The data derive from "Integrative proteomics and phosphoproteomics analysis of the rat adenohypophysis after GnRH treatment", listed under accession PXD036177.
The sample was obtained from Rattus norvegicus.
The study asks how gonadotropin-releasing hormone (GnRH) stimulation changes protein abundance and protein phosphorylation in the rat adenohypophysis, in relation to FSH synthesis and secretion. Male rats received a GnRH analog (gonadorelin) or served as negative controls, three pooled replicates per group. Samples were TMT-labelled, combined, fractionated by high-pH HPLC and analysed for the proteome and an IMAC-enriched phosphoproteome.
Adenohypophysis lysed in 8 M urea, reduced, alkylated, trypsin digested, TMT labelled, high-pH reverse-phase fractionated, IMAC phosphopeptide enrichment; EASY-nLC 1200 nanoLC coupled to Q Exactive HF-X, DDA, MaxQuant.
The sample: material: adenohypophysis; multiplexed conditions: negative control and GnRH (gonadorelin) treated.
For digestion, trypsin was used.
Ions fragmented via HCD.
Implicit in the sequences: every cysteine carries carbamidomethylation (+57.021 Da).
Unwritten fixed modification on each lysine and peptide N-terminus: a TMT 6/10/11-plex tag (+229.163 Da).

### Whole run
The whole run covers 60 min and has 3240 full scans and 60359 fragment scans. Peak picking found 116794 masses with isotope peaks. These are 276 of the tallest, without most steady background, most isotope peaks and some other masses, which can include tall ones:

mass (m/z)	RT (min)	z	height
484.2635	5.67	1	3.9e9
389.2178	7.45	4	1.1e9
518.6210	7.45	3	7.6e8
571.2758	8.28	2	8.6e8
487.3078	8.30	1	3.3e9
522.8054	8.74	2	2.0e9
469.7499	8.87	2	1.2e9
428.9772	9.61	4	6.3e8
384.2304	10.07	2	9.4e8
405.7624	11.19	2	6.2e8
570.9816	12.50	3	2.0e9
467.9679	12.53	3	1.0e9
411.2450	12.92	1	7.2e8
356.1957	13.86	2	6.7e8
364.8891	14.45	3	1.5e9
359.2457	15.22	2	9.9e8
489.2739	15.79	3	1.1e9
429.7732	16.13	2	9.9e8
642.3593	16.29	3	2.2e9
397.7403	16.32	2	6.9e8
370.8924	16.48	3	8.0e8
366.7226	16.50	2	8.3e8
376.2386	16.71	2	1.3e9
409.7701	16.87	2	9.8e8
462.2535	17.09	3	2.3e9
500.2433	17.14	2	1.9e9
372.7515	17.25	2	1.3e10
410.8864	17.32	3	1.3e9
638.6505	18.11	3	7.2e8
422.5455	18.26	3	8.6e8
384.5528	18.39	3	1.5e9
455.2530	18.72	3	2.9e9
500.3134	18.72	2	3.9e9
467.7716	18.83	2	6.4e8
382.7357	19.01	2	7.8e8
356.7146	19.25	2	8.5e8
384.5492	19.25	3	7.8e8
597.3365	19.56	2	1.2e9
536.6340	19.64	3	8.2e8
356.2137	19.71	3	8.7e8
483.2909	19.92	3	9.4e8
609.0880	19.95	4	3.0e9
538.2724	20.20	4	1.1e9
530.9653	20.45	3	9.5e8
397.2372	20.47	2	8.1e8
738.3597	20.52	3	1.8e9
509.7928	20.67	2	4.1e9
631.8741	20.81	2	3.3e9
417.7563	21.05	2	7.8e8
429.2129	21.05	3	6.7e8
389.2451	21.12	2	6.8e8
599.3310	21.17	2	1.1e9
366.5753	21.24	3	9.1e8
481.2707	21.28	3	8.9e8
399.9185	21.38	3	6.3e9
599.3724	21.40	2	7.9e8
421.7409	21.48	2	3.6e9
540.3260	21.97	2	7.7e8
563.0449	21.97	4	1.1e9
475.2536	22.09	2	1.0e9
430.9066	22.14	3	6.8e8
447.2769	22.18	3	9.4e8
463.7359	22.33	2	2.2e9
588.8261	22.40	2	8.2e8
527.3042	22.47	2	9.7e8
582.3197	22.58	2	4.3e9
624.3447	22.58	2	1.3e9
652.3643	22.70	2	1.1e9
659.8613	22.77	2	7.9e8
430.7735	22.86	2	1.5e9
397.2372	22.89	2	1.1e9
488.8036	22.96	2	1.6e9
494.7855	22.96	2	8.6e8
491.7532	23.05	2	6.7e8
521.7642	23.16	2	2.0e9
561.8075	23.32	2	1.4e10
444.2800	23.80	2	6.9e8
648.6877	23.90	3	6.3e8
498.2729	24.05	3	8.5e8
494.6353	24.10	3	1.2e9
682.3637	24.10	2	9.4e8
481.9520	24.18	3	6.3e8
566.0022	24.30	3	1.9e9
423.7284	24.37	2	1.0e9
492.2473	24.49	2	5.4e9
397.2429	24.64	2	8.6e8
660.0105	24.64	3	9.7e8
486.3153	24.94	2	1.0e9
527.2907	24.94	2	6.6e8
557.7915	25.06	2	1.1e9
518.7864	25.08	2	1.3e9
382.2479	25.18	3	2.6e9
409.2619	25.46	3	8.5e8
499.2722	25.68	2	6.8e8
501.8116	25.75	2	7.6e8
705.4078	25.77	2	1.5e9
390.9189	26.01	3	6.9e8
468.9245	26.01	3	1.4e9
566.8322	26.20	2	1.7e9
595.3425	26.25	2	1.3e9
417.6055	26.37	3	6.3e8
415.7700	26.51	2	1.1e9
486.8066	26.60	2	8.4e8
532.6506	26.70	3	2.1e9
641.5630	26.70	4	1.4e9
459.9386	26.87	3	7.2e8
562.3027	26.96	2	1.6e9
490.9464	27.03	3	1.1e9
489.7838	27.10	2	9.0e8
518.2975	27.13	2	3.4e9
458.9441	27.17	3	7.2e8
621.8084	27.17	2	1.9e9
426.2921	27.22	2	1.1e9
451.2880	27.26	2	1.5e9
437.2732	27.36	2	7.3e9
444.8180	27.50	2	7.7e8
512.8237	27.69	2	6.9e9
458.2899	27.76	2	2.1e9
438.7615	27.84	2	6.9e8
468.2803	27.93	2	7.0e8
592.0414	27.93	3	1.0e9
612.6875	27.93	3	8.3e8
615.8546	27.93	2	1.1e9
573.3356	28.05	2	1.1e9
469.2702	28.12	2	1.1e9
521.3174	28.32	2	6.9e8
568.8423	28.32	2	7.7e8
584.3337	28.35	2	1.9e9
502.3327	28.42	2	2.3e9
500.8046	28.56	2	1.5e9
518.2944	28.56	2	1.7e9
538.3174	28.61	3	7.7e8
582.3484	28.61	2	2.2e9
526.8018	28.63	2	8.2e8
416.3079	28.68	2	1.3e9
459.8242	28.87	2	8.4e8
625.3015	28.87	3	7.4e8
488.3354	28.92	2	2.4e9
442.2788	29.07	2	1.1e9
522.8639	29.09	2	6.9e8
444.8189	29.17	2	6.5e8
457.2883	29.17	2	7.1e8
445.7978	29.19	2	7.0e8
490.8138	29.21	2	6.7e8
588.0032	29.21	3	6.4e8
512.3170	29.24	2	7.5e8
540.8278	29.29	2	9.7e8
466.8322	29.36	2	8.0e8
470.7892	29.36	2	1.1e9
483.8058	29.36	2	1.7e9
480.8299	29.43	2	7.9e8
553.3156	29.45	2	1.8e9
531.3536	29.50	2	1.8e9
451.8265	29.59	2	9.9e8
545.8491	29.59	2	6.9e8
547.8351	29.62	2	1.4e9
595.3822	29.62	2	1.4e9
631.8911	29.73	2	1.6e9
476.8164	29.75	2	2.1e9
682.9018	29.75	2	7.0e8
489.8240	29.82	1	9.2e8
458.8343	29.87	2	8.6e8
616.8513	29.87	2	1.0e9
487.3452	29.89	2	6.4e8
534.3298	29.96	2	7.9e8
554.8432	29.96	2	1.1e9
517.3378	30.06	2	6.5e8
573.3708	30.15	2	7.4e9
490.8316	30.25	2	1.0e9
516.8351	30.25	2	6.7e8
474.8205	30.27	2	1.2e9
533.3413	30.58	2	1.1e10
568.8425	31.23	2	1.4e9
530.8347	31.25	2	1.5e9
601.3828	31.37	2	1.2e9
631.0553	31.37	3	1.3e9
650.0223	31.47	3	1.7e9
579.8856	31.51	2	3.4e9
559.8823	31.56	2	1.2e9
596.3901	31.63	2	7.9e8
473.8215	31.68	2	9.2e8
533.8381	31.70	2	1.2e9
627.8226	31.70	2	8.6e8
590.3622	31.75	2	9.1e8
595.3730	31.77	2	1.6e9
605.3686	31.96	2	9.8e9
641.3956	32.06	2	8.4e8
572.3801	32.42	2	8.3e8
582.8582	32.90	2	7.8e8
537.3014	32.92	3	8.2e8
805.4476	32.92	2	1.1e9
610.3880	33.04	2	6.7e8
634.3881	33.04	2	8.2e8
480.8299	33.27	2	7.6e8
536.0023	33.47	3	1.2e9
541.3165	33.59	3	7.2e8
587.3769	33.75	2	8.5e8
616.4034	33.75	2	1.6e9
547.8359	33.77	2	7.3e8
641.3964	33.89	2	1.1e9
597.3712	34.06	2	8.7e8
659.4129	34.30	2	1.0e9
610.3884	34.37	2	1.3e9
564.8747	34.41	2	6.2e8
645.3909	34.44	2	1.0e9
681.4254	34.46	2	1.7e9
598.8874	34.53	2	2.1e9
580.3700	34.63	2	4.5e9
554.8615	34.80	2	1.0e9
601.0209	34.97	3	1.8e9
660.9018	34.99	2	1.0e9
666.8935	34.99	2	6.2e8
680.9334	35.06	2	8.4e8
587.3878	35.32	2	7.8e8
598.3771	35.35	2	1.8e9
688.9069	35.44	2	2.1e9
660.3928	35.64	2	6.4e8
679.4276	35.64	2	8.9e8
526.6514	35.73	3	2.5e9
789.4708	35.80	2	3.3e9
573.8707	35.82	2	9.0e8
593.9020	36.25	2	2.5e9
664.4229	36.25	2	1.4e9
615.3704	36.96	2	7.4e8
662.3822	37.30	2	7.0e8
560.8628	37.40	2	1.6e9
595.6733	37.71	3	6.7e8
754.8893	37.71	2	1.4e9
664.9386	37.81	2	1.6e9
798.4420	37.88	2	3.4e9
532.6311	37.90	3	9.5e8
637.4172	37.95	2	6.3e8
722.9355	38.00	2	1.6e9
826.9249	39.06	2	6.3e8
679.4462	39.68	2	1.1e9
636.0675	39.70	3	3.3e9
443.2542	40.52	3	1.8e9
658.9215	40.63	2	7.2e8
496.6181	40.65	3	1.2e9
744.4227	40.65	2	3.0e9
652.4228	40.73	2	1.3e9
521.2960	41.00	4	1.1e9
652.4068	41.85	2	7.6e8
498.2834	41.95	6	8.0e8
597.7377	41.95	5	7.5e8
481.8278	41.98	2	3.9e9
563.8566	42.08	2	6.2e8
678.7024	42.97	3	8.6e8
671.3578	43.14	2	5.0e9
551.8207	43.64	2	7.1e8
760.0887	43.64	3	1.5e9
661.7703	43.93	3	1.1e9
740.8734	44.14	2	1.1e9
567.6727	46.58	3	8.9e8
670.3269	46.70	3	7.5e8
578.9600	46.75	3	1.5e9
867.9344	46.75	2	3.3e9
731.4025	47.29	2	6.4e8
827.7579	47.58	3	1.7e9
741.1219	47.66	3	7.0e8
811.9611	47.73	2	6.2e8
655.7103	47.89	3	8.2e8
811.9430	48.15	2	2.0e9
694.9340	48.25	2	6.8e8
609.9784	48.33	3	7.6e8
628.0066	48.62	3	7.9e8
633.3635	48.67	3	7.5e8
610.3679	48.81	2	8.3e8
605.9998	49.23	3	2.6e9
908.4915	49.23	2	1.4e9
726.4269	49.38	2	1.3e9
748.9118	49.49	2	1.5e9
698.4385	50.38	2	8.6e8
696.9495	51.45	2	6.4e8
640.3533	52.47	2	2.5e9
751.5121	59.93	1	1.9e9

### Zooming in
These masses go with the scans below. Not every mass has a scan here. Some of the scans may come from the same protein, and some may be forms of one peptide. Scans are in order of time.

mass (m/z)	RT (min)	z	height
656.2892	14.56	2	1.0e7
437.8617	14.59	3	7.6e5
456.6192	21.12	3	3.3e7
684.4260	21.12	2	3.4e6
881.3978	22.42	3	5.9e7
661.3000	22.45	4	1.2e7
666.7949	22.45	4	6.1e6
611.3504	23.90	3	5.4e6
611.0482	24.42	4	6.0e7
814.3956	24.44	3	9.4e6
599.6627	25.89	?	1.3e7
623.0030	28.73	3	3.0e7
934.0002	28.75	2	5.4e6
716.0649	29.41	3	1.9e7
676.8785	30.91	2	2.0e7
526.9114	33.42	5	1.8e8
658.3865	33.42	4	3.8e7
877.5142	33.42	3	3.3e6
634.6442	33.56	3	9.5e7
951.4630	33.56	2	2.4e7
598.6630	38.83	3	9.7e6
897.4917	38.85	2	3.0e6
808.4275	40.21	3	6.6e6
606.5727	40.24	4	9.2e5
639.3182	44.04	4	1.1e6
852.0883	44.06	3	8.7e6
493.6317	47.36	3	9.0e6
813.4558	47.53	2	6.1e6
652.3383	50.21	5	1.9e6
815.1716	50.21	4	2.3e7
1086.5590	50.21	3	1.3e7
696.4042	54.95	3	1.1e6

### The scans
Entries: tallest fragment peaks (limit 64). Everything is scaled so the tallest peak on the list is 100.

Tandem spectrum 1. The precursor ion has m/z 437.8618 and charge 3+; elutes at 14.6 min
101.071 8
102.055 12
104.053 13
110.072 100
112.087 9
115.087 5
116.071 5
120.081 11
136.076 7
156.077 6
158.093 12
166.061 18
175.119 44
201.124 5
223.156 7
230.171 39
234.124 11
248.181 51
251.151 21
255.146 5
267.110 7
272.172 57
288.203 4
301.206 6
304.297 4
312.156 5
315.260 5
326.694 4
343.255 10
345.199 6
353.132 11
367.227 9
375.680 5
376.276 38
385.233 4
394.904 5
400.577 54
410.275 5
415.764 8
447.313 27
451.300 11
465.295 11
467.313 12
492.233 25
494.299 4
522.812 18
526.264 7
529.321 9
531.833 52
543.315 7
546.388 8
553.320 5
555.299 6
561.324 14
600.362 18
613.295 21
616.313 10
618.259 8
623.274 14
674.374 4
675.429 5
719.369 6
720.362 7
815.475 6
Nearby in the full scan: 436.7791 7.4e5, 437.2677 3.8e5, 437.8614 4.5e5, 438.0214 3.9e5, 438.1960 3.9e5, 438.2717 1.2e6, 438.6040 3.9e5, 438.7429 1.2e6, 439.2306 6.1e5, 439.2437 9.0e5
Assignment: N(+0.98)M(+15.99)MAACDPR (confidence 0.98)
Fragment assignments: 272.172 y2+ | 175.119 y1+ | 230.171 tag ion | 492.233 b2+ | 623.274 b3+ | 104.053 imm M | 158.093 y1-NH3+ | 112.087 imm R-NH3 | 345.199 b1+ | 255.146 y2-NH3+

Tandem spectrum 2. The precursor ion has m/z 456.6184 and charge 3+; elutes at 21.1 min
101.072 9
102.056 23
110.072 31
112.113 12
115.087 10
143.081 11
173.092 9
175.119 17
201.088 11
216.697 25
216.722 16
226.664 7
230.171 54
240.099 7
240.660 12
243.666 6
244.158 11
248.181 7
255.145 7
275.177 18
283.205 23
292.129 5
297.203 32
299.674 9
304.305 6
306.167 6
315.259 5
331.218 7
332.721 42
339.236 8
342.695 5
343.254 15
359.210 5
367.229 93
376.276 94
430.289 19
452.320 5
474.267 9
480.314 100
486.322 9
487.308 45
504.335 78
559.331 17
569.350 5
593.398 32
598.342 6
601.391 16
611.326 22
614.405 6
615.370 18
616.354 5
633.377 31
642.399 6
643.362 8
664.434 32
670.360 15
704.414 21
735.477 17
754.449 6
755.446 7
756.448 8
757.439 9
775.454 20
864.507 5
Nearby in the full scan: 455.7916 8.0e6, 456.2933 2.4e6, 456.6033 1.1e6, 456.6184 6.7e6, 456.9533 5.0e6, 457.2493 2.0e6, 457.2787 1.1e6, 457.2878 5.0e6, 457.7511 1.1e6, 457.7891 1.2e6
Assignment: HILAAEQK (confidence 0.99)
Fragment assignments: 480.314 b2+ | 376.276 y1+ | 367.229 b1+ | 504.335 y2+ | 230.171 tag ion | 487.308 y2-NH3+ | 332.721 b4++ | 664.434 b4+ | 593.398 b3+ | 297.203 b3++ | 110.072 imm H | 633.377 y3+ | 102.056 imm E | 704.414 y4+ | 775.454 y5+ | 615.370 y3-H2O+ | 735.477 b5+ | 240.660 b2++ | 201.088 AE internal | 244.158 y2-NH3++ | 143.081 AA internal | 115.087 AA-CO internal | 757.439 y5-H2O+ | 173.092 AE-CO internal | 486.322 y2-H2O+ | 101.072 imm Q | 339.236 a1+ | 452.320 a2+ | 616.354 y3-NH3+ | 864.507 b6+

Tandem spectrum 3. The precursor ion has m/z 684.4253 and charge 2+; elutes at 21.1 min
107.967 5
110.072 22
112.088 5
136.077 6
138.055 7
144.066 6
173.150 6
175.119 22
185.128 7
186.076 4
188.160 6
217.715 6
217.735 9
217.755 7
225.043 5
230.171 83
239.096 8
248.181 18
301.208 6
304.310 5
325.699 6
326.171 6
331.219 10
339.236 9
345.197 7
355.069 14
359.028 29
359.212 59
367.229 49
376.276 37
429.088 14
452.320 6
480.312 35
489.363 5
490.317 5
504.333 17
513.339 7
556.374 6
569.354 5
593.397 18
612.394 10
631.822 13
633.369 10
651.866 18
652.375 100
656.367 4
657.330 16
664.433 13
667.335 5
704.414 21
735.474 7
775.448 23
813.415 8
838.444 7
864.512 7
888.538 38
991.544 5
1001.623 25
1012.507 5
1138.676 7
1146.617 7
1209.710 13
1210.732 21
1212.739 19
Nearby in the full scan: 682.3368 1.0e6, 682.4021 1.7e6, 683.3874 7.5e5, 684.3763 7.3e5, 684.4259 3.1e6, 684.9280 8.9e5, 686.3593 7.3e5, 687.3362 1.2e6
Same neutral mass as scan 2, at another charge and at about the same time. The peaks in common include that scan's b4+, b5+, b6+, y1+, y2+, y3+, y4+ and y5+.
Assignment: HILAAEQK (confidence 0.99)
Fragment assignments: 230.171 tag ion | 367.229 b1+ | 888.538 y6+ | 376.276 y1+ | 480.312 b2+ | 1001.623 y7+ | 775.448 y5+ | 110.072 imm H | 704.414 y4+ | 593.397 b3+ | 504.333 y2+ | 664.433 b4+ | 633.369 y3+ | 339.236 a1+ | 735.474 b5+ | 864.512 b6+ | 452.320 a2+

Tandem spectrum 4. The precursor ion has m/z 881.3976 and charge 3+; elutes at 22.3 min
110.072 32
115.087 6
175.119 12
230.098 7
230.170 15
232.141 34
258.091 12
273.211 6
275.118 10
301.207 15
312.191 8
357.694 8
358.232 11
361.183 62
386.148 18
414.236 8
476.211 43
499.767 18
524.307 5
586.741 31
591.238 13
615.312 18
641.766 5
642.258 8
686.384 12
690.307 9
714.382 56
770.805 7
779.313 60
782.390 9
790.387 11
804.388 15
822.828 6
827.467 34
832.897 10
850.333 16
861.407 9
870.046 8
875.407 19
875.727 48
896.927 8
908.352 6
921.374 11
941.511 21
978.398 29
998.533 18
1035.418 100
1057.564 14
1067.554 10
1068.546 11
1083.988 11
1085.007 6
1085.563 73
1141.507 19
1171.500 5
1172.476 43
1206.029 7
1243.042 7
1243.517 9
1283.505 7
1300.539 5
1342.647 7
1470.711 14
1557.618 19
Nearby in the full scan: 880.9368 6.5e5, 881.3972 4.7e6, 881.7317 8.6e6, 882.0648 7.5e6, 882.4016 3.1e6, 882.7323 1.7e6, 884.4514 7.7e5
Assignment: AGPCVINGSPCQHGGACVDDEGR (confidence 0.99)
Fragment assignments: 1035.418 y10+ | 1085.563 b9+ | 361.183 y3+ | 779.313 y14++ | 714.382 b5+ | 875.727 p-NH3+++ | 1172.476 y11+ | 476.211 y4+ | 827.467 b6+ | 232.141 y2+ | 110.072 imm H | 586.741 y11++ | 978.398 y9+ | 941.511 b7+ | 1141.507 b20++ | 1557.618 y14+ | 998.533 b8+ | 615.312 b4+ | 386.148 PCQ internal | 850.333 y7+ | 301.207 b1+ | 804.388 b13++ | 230.170 tag ion | 1470.711 b12+ | 1057.564 a9+ | 591.238 y5+ | 258.091 PC internal | 686.384 a5+ | 175.119 y1+ | 921.374 y8+ | 1068.546 b9-NH3+ | 1083.988 b19++ | 358.232 b2+ | 1067.554 b9-H2O+ | 832.897 b14++ | 690.307 y6+ | 861.407 b15++ | 896.927 b16++ | 642.258 y12-NH3++ | 1206.029 b21++ | 1283.505 y12-NH3+ | 1342.647 b11+ | 770.805 y14-NH3++ | 230.098 y4-NH3++ | 822.828 y15++ | 908.352 y17++ | 273.211 a1+ | 641.766 y12-H2O++ | 1300.539 y12+ | 1171.500 y22++

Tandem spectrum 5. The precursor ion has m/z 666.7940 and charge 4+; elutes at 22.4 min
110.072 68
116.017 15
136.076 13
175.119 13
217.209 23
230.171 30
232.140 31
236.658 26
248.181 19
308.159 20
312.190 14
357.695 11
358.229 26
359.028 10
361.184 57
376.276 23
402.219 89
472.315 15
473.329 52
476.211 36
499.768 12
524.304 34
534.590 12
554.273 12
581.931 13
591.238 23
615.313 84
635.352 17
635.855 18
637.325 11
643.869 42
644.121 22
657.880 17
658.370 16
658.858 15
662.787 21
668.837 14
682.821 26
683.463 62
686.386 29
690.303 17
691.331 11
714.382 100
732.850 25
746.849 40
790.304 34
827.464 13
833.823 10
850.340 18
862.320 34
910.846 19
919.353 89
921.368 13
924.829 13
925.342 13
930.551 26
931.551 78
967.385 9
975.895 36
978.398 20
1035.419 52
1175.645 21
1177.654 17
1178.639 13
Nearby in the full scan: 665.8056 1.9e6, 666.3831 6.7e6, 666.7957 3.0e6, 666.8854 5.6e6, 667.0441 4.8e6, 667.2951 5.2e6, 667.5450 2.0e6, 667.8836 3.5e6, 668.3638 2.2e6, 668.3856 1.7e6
Assignment: none found

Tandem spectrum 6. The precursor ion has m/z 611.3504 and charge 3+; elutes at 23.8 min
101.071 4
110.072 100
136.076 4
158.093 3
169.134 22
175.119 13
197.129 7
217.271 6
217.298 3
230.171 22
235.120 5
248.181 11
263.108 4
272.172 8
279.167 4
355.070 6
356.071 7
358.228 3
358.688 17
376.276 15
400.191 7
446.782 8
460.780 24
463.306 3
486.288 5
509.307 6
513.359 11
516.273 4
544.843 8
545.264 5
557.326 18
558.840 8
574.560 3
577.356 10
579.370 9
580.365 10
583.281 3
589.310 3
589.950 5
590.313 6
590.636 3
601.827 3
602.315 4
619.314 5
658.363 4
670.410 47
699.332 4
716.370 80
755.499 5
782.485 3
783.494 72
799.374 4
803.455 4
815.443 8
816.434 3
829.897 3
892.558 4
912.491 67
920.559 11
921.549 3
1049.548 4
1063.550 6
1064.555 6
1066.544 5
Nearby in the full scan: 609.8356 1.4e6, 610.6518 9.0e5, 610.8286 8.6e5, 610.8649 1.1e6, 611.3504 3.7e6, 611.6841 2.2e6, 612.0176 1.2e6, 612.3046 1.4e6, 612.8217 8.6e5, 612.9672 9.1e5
Assignment: QQALLHPVPGQTTGR (confidence 0.99)
Fragment assignments: 110.072 imm H | 716.370 y7+ | 783.494 b5+ | 912.491 y9+ | 670.410 b4+ | 460.780 b6++ | 169.134 PV-CO internal | 230.171 tag ion | 557.326 b3+ | 358.688 y7++ | 175.119 y1+ | 920.559 b6+ | 815.443 y8+ | 558.840 b8++ | 197.129 PV internal | 509.307 b7++ | 545.264 y5-NH3+ | 619.314 y6+ | 486.288 b2+ | 755.499 a5+ | 235.120 HP internal | 892.558 a6+ | 516.273 y10-H2O++ | 1049.548 y10+ | 101.071 imm Q | 158.093 y1-NH3+ | 358.228 b1+

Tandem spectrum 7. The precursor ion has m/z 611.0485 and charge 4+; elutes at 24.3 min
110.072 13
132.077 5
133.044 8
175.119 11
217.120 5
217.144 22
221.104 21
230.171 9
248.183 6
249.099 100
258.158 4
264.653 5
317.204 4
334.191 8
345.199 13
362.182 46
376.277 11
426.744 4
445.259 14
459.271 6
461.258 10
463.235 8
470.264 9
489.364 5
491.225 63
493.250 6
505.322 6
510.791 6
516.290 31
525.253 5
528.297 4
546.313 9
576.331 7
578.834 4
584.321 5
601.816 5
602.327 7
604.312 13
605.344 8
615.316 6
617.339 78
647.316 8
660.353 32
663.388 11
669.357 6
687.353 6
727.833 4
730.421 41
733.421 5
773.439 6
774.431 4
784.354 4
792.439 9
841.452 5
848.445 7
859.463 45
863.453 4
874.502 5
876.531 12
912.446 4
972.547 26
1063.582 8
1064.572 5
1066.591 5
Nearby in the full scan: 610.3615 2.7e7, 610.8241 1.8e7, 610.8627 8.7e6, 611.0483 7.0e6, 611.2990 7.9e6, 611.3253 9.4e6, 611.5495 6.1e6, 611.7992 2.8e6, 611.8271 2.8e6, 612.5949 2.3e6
Assignment: SQTNLTNCPFHDQPHLM(+15.99)R (confidence 0.90)
Fragment assignments: 660.353 b4+ | 445.259 b2+ | 110.072 imm H | 175.119 y1+ | 546.313 b3+ | 230.171 tag ion | 647.316 y10++ | 133.044 imm C(cam) | 848.445 y7-CH4SO+ | 669.357 y5+ | 773.439 b5+ | 615.316 y10-CH4SO++ | 525.253 y8++ | 317.204 b1+ | 912.446 y7+ | 784.354 y12++ | 258.158 y2-CH4SO+ | 528.297 b3-H2O+

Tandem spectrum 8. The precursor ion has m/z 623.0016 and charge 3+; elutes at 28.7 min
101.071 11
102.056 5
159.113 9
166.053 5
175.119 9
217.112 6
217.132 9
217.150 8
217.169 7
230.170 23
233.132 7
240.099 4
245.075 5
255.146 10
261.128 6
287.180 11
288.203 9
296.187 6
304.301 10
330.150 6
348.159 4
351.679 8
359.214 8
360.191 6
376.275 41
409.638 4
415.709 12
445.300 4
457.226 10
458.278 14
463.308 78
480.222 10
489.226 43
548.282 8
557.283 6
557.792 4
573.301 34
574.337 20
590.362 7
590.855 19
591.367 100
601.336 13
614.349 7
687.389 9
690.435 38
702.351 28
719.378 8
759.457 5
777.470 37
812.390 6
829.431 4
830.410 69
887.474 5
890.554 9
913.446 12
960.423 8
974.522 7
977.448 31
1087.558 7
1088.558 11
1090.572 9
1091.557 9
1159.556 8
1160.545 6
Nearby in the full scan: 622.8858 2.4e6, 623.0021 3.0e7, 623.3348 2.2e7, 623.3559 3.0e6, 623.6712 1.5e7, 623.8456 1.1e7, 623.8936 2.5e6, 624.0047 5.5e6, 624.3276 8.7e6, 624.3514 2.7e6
Assignment: EVDEQM(+15.99)LSVQSK (confidence 0.99)
Fragment assignments: 591.367 y3+ | 463.308 y2+ | 830.410 b5+ | 376.275 y1+ | 690.435 y4+ | 777.470 y5+ | 573.301 b3+ | 977.448 b6+ | 702.351 b4+ | 230.170 tag ion | 574.337 y3-NH3+ | 458.278 b2+ | 913.446 b6-CH4SO+ | 101.071 imm Q | 287.180 y3-H2O++ | 890.554 y6+ | 1159.556 b8-H2O+ | 359.214 b1+ | 960.423 b6-NH3+ | 233.132 M(+15.99)L-CO internal | 296.187 y3++ | 261.128 M(+15.99)L internal | 330.150 M(+15.99)LS-H2O internal | 812.390 b5-H2O+ | 1160.545 b8-NH3+ | 759.457 y5-H2O+ | 102.056 imm E | 245.075 DE internal | 445.300 y2-H2O+ | 348.159 M(+15.99)LS internal

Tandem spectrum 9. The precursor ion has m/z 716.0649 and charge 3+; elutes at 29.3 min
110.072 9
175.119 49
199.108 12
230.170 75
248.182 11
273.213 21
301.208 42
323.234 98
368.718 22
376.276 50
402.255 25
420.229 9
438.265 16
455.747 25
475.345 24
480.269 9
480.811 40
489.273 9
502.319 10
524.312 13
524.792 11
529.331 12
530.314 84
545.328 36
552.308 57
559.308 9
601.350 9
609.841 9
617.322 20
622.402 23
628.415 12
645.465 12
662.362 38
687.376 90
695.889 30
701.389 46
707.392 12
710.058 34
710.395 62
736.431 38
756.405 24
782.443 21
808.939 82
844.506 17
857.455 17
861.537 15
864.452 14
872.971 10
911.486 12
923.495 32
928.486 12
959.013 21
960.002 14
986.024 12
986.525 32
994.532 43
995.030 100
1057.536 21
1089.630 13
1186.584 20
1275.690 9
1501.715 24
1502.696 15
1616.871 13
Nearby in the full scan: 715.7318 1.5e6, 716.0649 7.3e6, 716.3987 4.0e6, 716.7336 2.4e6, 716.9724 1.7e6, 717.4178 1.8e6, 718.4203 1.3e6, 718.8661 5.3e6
Assignment: ATQPETAEEVTDLKR (confidence 0.99)
Fragment assignments: 323.234 y3++ | 687.376 y10-NH3++ | 530.314 b3+ | 808.939 y12++ | 230.170 tag ion | 710.395 p-NH3+++ | 175.119 y1+ | 301.208 b1+ | 480.811 y6++ | 545.328 y7++ | 710.058 p-H2O+++ | 986.525 b14++ | 923.495 y14++ | 695.889 y10++ | 402.255 b2+ | 756.405 b5+ | 1501.715 b12+ | 1057.536 b8+ | 273.213 a1+ | 1186.584 b9+ | 857.455 b6+ | 844.506 y5-NH3+ | 861.537 y5+ | 864.452 y13-NH3++ | 1616.871 y12+ | 1089.630 y7+ | 645.465 y3+ | 928.486 b7+ | 872.971 y13++ | 502.319 a3+ | 609.841 y8++

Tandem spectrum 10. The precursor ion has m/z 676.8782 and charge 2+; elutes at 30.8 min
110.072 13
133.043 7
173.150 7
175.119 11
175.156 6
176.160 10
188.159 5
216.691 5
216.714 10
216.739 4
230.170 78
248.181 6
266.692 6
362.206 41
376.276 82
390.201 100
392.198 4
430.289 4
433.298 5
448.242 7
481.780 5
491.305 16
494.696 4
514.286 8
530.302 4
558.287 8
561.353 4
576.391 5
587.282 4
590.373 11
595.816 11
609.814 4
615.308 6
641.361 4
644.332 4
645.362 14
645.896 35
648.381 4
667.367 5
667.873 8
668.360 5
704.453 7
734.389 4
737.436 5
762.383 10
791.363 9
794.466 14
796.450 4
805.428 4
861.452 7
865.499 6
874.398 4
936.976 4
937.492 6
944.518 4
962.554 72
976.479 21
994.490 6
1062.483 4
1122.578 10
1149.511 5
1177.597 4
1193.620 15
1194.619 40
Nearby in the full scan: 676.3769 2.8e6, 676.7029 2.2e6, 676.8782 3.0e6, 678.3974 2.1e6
Assignment: CPAGFVDK at M+1 (confidence 0.99)
Fragment assignments: 390.201 b1+ | 376.276 y1+ | 230.170 tag ion | 962.554 y7+ | 362.206 a1+ | 976.479 b7+ | 491.305 y2+ | 794.466 y5+ | 590.373 y3+ | 762.383 b5+ | 667.873 p-H2O++ iso1 | 558.287 b3+ | 133.043 imm C(cam) | 861.452 b6+ | 865.499 y6+ | 615.308 b4+ | 737.436 y4+ | 481.780 y7++ | 667.367 p-H2O++ | 734.389 a5+ | 530.302 a3+ | 587.282 PAGFVD internal

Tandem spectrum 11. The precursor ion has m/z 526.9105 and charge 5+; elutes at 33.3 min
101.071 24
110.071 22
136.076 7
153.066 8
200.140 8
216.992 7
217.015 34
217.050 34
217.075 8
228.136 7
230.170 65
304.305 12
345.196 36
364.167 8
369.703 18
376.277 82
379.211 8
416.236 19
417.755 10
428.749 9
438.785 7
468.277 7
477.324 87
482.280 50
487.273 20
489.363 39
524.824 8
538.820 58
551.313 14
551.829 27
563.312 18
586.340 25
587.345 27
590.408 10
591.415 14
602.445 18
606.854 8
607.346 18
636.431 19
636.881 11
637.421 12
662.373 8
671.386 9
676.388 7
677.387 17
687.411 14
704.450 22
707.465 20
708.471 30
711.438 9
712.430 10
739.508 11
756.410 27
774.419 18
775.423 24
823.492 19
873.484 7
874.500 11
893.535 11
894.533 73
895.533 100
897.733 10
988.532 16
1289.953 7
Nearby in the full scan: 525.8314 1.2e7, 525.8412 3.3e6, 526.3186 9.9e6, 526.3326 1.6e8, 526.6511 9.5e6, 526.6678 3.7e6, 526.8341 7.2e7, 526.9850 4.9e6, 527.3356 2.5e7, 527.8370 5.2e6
Assignment: LTPGVHELPVQQPEHHILK (confidence 0.99)
Fragment assignments: 376.277 y1+ | 230.170 tag ion | 538.820 b8++ | 482.280 b7++ | 489.363 y2+ | 551.829 y7++ | 587.345 b9++ | 101.071 imm Q | 110.071 imm H | 607.346 y8-NH3++ | 602.445 y3+ | 739.508 y4+ | 636.881 b10++ | 417.755 b6++ | 671.386 y9-NH3++ | 606.854 y8-H2O++ | 438.785 y5++

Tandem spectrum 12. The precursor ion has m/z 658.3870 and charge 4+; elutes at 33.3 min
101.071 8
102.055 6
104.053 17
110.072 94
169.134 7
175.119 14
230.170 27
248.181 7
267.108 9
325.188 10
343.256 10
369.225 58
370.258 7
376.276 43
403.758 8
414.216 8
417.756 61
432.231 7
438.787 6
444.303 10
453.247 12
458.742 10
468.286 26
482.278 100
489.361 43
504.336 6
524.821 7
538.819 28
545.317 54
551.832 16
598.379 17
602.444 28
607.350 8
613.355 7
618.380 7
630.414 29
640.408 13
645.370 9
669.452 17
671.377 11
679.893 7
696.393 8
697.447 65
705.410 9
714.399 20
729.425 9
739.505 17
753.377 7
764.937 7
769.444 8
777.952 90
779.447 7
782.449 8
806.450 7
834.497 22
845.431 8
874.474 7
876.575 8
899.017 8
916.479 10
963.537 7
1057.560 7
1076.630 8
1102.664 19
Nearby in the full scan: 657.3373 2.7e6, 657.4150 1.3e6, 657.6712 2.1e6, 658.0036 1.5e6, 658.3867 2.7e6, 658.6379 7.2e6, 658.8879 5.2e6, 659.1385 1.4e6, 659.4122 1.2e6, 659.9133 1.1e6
The same neutral mass as scan 11, in a different charge state and at about the same time. Shared peaks include that scan's b7++, b8++, y1+, y2+, y3+, y4+, y5++ and y7++.
Assignment: LTPGVHELPVQQPEHHILK (confidence 0.99)
Fragment assignments: 482.278 b7++ | 110.072 imm H | 777.952 y11++ | 697.447 b5+ | 417.756 b6++ | 489.361 y2+ | 376.276 y1+ | 602.444 y3+ | 538.819 b8++ | 230.170 tag ion | 834.497 b6+ | 1102.664 y7+ | 739.505 y4+ | 669.452 a5+ | 598.379 b4+ | 551.832 y7++ | 453.247 PVQQ internal | 671.377 y9-NH3++ | 325.188 PVQ internal | 444.303 b2+ | 343.256 b1+ | 729.425 y10++ | 267.108 HE internal | 645.370 y14+++ | 899.017 y13++ | 607.350 y8-NH3++ | 101.071 imm Q | 1076.630 b8+ | 769.444 y11-NH3++ | 963.537 b7+ | 764.937 b12++ | 679.893 y9++ | 370.258 y4++ | 438.787 y5++ | 102.055 imm E

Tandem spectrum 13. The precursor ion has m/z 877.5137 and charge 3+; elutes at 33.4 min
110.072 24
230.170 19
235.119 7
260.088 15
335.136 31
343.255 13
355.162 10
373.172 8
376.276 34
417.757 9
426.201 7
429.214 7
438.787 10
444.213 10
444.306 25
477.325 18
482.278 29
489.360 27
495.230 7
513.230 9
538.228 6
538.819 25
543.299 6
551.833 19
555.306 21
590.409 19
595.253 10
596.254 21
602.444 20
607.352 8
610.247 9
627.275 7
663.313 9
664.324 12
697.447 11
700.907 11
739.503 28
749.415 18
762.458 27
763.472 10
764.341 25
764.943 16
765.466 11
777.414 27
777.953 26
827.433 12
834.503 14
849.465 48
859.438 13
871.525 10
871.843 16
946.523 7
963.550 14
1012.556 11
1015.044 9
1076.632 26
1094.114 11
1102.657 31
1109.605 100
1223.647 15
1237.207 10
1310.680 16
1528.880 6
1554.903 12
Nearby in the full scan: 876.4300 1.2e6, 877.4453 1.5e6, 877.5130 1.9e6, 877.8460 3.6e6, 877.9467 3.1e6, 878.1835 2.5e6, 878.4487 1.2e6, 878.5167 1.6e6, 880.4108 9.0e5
The same neutral mass as scan 12, at another charge and at about the same time. The peaks in common include that scan's y1+, y2+, y3+, y4+, y5++, y7+, y7++ and y11++.
Assignment: LTPGVHELPVQQPEHHILK (confidence 0.99)
Fragment assignments: 376.276 y1+ | 1102.657 y7+ | 482.278 b7++ | 739.503 y4+ | 489.360 y2+ | 1076.632 b8+ | 777.953 y11++ | 444.306 b2+ | 538.819 b8++ | 110.072 imm H | 602.444 y3+ | 230.170 tag ion | 551.833 y7++ | 871.843 p-NH3+++ | 764.943 b12++ | 963.550 b7+ | 834.503 b6+ | 343.255 b1+ | 1554.903 y11+ | 700.907 b11++ | 1094.114 y17++ | 697.447 b5+ | 355.162 QPE internal | 438.787 y5++ | 1015.044 b16++ | 417.757 b6++ | 607.352 y8-NH3++ | 946.523 b15++ | 1528.880 b12+

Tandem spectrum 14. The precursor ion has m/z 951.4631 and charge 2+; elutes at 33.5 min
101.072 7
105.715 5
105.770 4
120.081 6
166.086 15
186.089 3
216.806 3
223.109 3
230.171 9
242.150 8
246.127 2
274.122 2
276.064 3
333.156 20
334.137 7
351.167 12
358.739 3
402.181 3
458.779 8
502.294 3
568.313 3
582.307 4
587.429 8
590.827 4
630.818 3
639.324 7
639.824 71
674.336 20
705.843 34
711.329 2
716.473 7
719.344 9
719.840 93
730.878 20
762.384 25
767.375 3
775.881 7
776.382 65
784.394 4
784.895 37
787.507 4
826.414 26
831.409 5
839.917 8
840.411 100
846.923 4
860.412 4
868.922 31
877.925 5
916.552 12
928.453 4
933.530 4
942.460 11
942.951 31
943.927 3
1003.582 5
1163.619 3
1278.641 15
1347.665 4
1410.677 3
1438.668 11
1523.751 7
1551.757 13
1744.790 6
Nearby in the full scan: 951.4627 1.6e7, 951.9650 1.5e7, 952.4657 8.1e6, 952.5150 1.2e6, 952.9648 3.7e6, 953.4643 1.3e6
Assignment: KEAESCDCLQGF (confidence 0.99)
Fragment assignments: 840.411 b10++ | 719.840 b8++ | 639.824 b7++ | 776.382 b9++ | 942.951 p-NH3++ | 868.922 b11++ | 333.156 y3-H2O+ | 166.086 y1+ | 1278.641 b7+ | 1551.757 b9+ | 351.167 y3+ | 916.552 b4+ | 1438.668 b8+ | 942.460 p-H2O++ | 230.171 tag ion | 587.429 b1+ | 242.150 LQ internal | 716.473 b2+ | 101.072 imm Q | 334.137 y3-NH3+ | 120.081 imm F | 1003.582 b5+ | 831.409 b10-H2O++ | 787.507 b3+ | 582.307 b6++ | 860.412 b11-NH3++ | 1410.677 a8+ | 767.375 b9-H2O++ | 186.089 QG internal | 402.181 CLQ internal | 1163.619 b6+ | 223.109 y2+ | 630.818 b7-H2O++ | 276.064 CD internal | 246.127 CL-CO internal | 274.122 CL internal | 711.329 b8-NH3++

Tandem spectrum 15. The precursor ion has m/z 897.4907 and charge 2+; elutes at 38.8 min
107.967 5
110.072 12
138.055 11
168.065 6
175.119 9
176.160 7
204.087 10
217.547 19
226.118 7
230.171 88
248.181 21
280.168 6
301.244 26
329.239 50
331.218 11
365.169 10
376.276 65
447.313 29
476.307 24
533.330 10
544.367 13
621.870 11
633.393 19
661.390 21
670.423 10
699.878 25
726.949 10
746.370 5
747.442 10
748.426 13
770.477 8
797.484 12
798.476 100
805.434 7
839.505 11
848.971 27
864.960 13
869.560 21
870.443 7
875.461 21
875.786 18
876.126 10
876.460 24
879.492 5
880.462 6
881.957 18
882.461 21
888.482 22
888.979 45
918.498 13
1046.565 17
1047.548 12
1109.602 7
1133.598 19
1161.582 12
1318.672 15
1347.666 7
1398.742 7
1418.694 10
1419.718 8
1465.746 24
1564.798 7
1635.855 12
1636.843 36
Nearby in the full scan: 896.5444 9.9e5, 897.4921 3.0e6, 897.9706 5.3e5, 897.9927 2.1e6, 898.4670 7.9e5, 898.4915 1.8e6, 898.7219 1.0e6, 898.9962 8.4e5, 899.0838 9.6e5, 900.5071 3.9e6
Assignment: VFGQSGAGNNWAK (confidence 0.99)
Fragment assignments: 230.171 tag ion | 376.276 y1+ | 329.239 b1+ | 888.979 p-NH3++ | 447.313 y2+ | 301.244 a1+ | 1465.746 y12+ | 876.460 b7+ | 476.307 b2+ | 888.482 p-H2O++ | 661.390 b4+ | 633.393 y3+ | 1133.598 y9+ | 1046.565 y8+ | 1318.672 y11+ | 748.426 b5+ | 918.498 y6+ | 1047.548 b9+ | 1161.582 b10+ | 533.330 b3+ | 1418.694 b12+ | 747.442 y4+ | 805.434 b6+ | 1347.666 b11+

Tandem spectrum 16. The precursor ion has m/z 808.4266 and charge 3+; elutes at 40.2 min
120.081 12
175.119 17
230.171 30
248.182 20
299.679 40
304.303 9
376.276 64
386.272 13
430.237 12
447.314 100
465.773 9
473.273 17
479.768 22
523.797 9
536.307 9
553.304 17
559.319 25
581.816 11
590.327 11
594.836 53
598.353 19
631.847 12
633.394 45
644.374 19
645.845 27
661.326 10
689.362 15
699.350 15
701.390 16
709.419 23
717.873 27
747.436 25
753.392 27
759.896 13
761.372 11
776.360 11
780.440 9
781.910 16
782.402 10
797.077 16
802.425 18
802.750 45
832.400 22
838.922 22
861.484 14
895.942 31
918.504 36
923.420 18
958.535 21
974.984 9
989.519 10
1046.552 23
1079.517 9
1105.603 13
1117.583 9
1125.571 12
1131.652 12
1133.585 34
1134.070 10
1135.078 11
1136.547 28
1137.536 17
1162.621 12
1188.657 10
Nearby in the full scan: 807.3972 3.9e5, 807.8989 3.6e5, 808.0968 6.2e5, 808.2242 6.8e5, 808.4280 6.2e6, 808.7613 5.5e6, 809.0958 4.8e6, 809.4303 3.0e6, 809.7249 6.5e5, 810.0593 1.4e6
Relative to scan 15, this peptide measures about 629.29 Da heavier. The peaks in common include scan 15's y1+, y2+, y3+, y4+, y6+, y8+ and y9+. Moved by the same mass: that scan's b1+ to 958.535 (b6+ here), b2+ to 1105.603 (b7+ here), b3+ to 1162.621 (b8+ here).
Assignment: RPDNFVFGQSGAGNNWAK (confidence 0.99)
Fragment assignments: 447.314 y2+ | 376.276 y1+ | 633.394 y3+ | 802.750 p-NH3+++ | 299.679 b3++ | 918.504 y6+ | 1133.585 y9+ | 895.942 b15++ | 230.171 tag ion | 717.873 b11++ | 645.845 b9++ | 753.392 b12++ | 747.436 y4+ | 1046.552 y8+ | 479.768 b6++ | 838.922 b14++ | 958.535 b6+ | 598.353 b3+ | 802.425 p-H2O+++ | 553.304 b7++ | 781.910 b13++ | 689.362 b10++ | 861.484 y5+ | 1105.603 b7+ | 386.272 b1+ | 430.237 b5++ | 120.081 imm F | 1162.621 b8+ | 581.816 b8++

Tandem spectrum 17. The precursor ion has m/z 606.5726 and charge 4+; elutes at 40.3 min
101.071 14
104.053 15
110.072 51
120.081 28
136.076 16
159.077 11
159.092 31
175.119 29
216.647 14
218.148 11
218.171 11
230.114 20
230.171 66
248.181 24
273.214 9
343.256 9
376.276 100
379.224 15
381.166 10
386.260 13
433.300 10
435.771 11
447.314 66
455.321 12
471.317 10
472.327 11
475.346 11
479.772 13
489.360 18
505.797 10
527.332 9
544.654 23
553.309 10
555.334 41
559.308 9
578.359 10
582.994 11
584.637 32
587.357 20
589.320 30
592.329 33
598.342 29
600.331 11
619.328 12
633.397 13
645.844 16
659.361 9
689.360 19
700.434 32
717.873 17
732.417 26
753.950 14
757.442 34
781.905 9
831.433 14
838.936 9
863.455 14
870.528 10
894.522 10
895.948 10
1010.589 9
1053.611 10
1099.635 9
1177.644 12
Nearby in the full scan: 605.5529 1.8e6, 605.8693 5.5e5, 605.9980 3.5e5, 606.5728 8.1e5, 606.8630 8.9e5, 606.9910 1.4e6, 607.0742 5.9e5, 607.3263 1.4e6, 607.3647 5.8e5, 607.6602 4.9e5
Same neutral mass as scan 16, in a different charge state and at about the same time. Recurring here: scan 16's b10++, b11++, b13++, b14++, b15++, y1+, y2+ and y3+.
Assignment: RPDNFVFGQSGAGNNWAK (confidence 0.99)
Fragment assignments: 376.276 y1+ | 230.171 tag ion | 447.314 y2+ | 159.092 imm W | 598.342 b3+ | 120.081 imm F | 689.360 b10++ | 717.873 b11++ | 645.844 b9++ | 101.071 imm Q | 633.397 y3+ | 479.772 b6++ | 455.321 a2+ | 553.309 b7++ | 895.948 b15++ | 838.936 b14++ | 781.905 b13++

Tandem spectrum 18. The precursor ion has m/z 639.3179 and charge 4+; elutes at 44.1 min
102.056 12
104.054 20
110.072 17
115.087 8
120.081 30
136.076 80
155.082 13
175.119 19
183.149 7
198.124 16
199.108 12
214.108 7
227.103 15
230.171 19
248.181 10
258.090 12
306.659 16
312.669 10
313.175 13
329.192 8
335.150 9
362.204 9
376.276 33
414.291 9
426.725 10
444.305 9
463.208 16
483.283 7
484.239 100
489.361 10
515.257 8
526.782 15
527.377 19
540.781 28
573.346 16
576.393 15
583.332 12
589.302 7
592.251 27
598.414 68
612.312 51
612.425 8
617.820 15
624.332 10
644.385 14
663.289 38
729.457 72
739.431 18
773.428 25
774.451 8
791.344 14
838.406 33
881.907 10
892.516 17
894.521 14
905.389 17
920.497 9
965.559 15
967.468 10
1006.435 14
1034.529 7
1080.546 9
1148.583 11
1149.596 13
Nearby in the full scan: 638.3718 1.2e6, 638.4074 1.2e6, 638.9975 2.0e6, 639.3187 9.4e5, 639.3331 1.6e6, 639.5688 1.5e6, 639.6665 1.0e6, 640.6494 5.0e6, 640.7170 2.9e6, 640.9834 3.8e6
Assignment: TLEAEFNNPCPLTPEPGEGPR (confidence 0.99)
Fragment assignments: 612.312 y6+ | 838.406 y8+ | 120.081 imm F | 773.428 b5+ | 230.171 tag ion | 175.119 y1+ | 306.659 y6++ | 573.346 b3+ | 644.385 b4+ | 1149.596 y11+ | 102.056 imm E | 1148.583 b8+ | 444.305 b2+ | 920.497 b6+ | 329.192 y3+ | 515.257 y5+ | 1034.529 b7+

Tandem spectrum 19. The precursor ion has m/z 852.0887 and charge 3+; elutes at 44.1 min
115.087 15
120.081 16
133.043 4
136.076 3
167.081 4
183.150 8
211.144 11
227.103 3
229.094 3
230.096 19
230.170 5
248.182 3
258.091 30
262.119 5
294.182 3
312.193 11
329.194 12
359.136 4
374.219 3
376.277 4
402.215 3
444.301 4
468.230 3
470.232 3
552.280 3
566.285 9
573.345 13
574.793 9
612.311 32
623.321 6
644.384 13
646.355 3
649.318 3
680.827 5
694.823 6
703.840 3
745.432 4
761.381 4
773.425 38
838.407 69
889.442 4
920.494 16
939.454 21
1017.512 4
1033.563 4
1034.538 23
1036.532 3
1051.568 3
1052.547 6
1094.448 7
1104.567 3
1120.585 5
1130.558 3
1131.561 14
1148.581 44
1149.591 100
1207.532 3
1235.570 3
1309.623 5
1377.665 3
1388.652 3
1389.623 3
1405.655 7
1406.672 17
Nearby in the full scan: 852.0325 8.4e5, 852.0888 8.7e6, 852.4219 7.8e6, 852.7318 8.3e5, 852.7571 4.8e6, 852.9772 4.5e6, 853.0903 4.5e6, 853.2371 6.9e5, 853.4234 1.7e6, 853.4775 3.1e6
Same neutral mass as scan 18, in a different charge state and at about the same time. Shared peaks include that scan's b5+, b6+, b7+, b8+, y3+, y6+, y8+ and y11+.
Assignment: TLEAEFNNPCPLTPEPGEGPR (confidence 0.99)
Fragment assignments: 1149.591 y11+ | 838.407 y8+ | 1148.581 b8+ | 773.425 b5+ | 612.311 y6+ | 258.091 PC internal | 1034.538 b7+ | 939.454 y9+ | 230.096 PC-CO internal | 1406.672 y13+ | 120.081 imm F | 920.494 b6+ | 1131.561 b8-NH3+ | 573.345 b3+ | 644.384 b4+ | 329.194 y3+ | 312.193 PLT internal | 211.144 PL internal | 183.150 PL-CO internal | 1405.655 b10+ | 1052.547 y10+ | 1120.585 a8+ | 1309.623 y12+ | 230.170 tag ion | 262.119 FN internal | 444.301 b2+ | 745.432 a5+ | 133.043 imm C(cam) | 1017.512 b7-NH3+ | 227.103 PE internal | 470.232 y9++ | 229.094 NN internal | 294.182 PLT-H2O internal | 703.840 y13++ | 1377.665 a10+ | 468.230 PCPL internal

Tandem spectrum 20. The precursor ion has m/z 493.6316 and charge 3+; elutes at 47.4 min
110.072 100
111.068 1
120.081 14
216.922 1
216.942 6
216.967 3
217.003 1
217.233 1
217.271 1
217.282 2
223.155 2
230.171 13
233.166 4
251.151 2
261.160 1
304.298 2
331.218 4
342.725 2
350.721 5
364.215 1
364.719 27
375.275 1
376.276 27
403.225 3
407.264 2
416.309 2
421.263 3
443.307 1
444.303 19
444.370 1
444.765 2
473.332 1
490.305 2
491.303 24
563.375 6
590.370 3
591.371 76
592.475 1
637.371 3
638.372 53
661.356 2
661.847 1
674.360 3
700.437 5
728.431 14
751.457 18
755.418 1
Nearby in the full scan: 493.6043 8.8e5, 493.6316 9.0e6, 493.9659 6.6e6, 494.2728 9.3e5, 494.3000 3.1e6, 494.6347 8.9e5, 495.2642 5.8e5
Assignment: TIFHLFDK (confidence 0.99)
Fragment assignments: 110.072 imm H | 591.371 b3+ | 638.372 y3+ | 364.719 b4++ | 376.276 y1+ | 491.303 y2+ | 444.303 b2+ | 751.457 y4+ | 728.431 b4+ | 120.081 imm F | 230.171 tag ion | 563.375 a3+ | 700.437 a4+ | 233.166 IF-CO internal | 331.218 b1+ | 421.263 b5++ | 251.151 HL internal | 416.309 a2+ | 444.765 y5++ | 223.155 HL-CO internal | 261.160 IF internal

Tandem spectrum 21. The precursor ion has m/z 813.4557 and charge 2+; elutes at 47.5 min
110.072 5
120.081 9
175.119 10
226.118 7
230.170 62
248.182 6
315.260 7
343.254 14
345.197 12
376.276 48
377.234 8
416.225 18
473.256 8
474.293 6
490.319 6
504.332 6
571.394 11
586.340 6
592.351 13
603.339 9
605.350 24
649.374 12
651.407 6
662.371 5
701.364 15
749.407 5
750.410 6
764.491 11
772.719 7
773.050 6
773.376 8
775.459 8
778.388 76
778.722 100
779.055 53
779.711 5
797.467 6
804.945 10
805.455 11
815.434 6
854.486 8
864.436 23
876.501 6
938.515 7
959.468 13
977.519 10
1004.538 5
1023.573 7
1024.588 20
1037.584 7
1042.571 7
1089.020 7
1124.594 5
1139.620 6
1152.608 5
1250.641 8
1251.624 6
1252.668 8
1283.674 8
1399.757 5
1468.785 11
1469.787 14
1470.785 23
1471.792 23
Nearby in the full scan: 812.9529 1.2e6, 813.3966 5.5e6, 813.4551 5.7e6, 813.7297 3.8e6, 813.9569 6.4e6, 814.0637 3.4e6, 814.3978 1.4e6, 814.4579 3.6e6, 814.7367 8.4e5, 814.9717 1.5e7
Assignment: LMEFNLGTDK (confidence 0.99)
Fragment assignments: 230.170 tag ion | 376.276 y1+ | 864.436 b5+ | 343.254 b1+ | 592.351 y3+ | 649.374 y4+ | 977.519 b6+ | 804.945 p-NH3++ | 603.339 b3+ | 120.081 imm F | 1283.674 y9+ | 1250.641 b9+ | 1023.573 y7+ | 315.260 a1+ | 876.501 y6+ | 750.410 b4+ | 474.293 b2+ | 1152.608 y8+

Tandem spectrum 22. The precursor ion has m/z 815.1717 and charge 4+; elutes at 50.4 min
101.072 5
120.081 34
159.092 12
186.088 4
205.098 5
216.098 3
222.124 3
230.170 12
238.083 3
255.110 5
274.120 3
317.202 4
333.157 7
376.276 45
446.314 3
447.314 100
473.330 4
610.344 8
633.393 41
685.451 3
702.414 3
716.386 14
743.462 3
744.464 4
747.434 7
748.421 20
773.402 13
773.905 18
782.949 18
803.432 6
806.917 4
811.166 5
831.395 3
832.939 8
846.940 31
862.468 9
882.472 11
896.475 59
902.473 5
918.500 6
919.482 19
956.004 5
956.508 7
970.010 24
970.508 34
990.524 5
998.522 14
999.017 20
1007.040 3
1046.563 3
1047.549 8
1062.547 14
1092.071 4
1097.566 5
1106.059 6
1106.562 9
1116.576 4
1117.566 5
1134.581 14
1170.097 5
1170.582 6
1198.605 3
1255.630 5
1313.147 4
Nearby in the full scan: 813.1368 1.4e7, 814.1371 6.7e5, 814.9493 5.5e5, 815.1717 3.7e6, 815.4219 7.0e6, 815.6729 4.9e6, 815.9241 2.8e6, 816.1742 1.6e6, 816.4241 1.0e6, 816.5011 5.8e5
Against scan 17, this peptide measures about 834.40 Da heavier. Recurring here: scan 17's y1+, y2+ and y3+. Shifted by that mass, divided by the ion's charge: that scan's b15++ to 1313.147 (b23++ here).
Assignment: SGPFGQIFRPDNFVFGQSGAGNN(+0.98)WAK (confidence 0.95)
Fragment assignments: 447.314 y2+ | 896.475 b14++ | 376.276 y1+ | 633.393 y3+ | 970.508 b15++ iso1 | 120.081 imm F | 846.940 b13++ | 970.010 b15++ | 999.017 b16++ iso1 | 748.421 y4+ | 919.482 y6+ | 773.905 b12++ iso1 | 716.386 b11++ | 1062.547 b17++ | 998.522 b16++ | 1134.581 y9+ | 773.402 b12++ | 230.170 tag ion | 159.092 imm W | 862.468 y5+ | 1106.562 b18++ iso1 | 1047.549 y8+ | 610.344 b9++ | 333.157 FGQ internal | 803.432 b6+ | 1106.059 b18++ | 205.098 FG internal | 990.524 y7+ | 1170.097 b20++ | 1117.566 y9-NH3+ | 1255.630 b22++ | 101.072 imm Q | 902.473 y6-NH3+ | 1097.566 b18-NH3++ | 186.088 GQ internal | 1116.576 y9-H2O+ | 317.202 b1+ | 1313.147 b23++ | 216.098 QS internal | 1198.605 b21++ | 1046.563 b8-NH3+

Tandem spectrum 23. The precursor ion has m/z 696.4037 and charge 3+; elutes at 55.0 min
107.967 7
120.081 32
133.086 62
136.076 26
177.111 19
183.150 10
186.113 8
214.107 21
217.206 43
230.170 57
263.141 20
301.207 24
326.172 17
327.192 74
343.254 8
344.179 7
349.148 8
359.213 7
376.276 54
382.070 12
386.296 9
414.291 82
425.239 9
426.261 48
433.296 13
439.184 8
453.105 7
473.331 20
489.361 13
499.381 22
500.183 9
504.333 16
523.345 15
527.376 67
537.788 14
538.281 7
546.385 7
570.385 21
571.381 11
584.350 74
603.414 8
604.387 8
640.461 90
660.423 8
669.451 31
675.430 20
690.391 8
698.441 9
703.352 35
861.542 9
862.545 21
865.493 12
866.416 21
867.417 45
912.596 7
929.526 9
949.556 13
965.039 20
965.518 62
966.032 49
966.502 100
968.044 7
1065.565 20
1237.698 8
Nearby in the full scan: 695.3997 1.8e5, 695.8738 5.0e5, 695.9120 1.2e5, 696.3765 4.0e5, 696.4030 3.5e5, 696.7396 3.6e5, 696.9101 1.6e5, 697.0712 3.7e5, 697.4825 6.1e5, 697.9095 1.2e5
Assignment: unassigned

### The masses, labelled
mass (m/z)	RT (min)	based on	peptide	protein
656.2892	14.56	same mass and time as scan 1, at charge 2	N(+0.98)M(+15.99)MAACDPR	Tubb4b (or a close relative)
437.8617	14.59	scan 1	N(+0.98)M(+15.99)MAACDPR	Tubb4b (or a close relative)
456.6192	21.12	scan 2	HILAAEQK	Exoc5
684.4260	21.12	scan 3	HILAAEQK	Exoc5
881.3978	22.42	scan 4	AGPCVINGSPCQHGGACVDDEGR	Dlk1
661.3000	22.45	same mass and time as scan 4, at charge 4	AGPCVINGSPCQHGGACVDDEGR	Dlk1
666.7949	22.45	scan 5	unassigned	-
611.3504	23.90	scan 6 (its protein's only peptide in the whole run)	QQALLHPVPGQTTGR	Elp5 (rests on one peptide)
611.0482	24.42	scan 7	SQTNLTNCPFHDQPHLM(+15.99)R	Cst3
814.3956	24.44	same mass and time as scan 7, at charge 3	SQTNLTNCPFHDQPHLM(+15.99)R	Cst3
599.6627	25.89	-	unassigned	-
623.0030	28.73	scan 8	EVDEQM(+15.99)LSVQSK	a variant or close relative of Tubb4b
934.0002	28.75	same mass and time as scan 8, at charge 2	EVDEQM(+15.99)LSVQSK	a variant or close relative of Tubb4b
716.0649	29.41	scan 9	ATQPETAEEVTDLKR	Shtn1
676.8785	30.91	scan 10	CPAGFVDK at M+1	Dlk1
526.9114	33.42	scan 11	LTPGVHELPVQQPEHHILK	Dlk1
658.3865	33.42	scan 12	LTPGVHELPVQQPEHHILK	Dlk1
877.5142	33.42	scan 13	LTPGVHELPVQQPEHHILK	Dlk1
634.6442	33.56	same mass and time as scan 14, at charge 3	KEAESCDCLQGF	Tubb4b (or a close relative)
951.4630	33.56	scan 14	KEAESCDCLQGF	Tubb4b (or a close relative)
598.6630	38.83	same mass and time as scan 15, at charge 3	VFGQSGAGNNWAK	Tubb4b (or a close relative)
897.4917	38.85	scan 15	VFGQSGAGNNWAK	Tubb4b (or a close relative)
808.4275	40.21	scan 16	RPDNFVFGQSGAGNNWAK	Tubb4b (or a close relative)
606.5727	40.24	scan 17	RPDNFVFGQSGAGNNWAK	Tubb4b (or a close relative)
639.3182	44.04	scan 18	TLEAEFNNPCPLTPEPGEGPR	Shtn1
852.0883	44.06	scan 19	TLEAEFNNPCPLTPEPGEGPR	Shtn1
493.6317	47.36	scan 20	TIFHLFDK	Exoc5
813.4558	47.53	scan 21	LMEFNLGTDK	Exoc5
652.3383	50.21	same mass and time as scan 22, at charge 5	SGPFGQIFRPDNFVFGQSGAGNN(+0.98)WAK	Tubb4b (or a close relative)
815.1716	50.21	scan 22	SGPFGQIFRPDNFVFGQSGAGNN(+0.98)WAK	Tubb4b (or a close relative)
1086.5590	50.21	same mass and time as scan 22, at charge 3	SGPFGQIFRPDNFVFGQSGAGNN(+0.98)WAK	Tubb4b (or a close relative)
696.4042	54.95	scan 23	unassigned	-

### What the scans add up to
- Scans 1, 8, 14, 15, 16, 17 and 22: 6 peptides of Tubulin beta-4B chain (Tubb4b, Q6P9T8) or of its close relatives.
- Scans 2, 3, 20 and 21: 3 peptides of Exocyst complex component 5 (Exoc5, P97878). These scans cover residues 321-330, 491-498 and 549-556 of its 708 residues.
- Scans 4, 10, 11, 12 and 13: 3 peptides of Protein delta homolog 1 (Dlk1, O70534). These scans cover residues 128-150, 196-203 and 268-286 of its 383 residues.
- Scans 9, 18 and 19: 2 peptides of Shootin-1 (Shtn1, A0MZ67). These scans cover residues 393-407 and 525-545 of its 633 residues.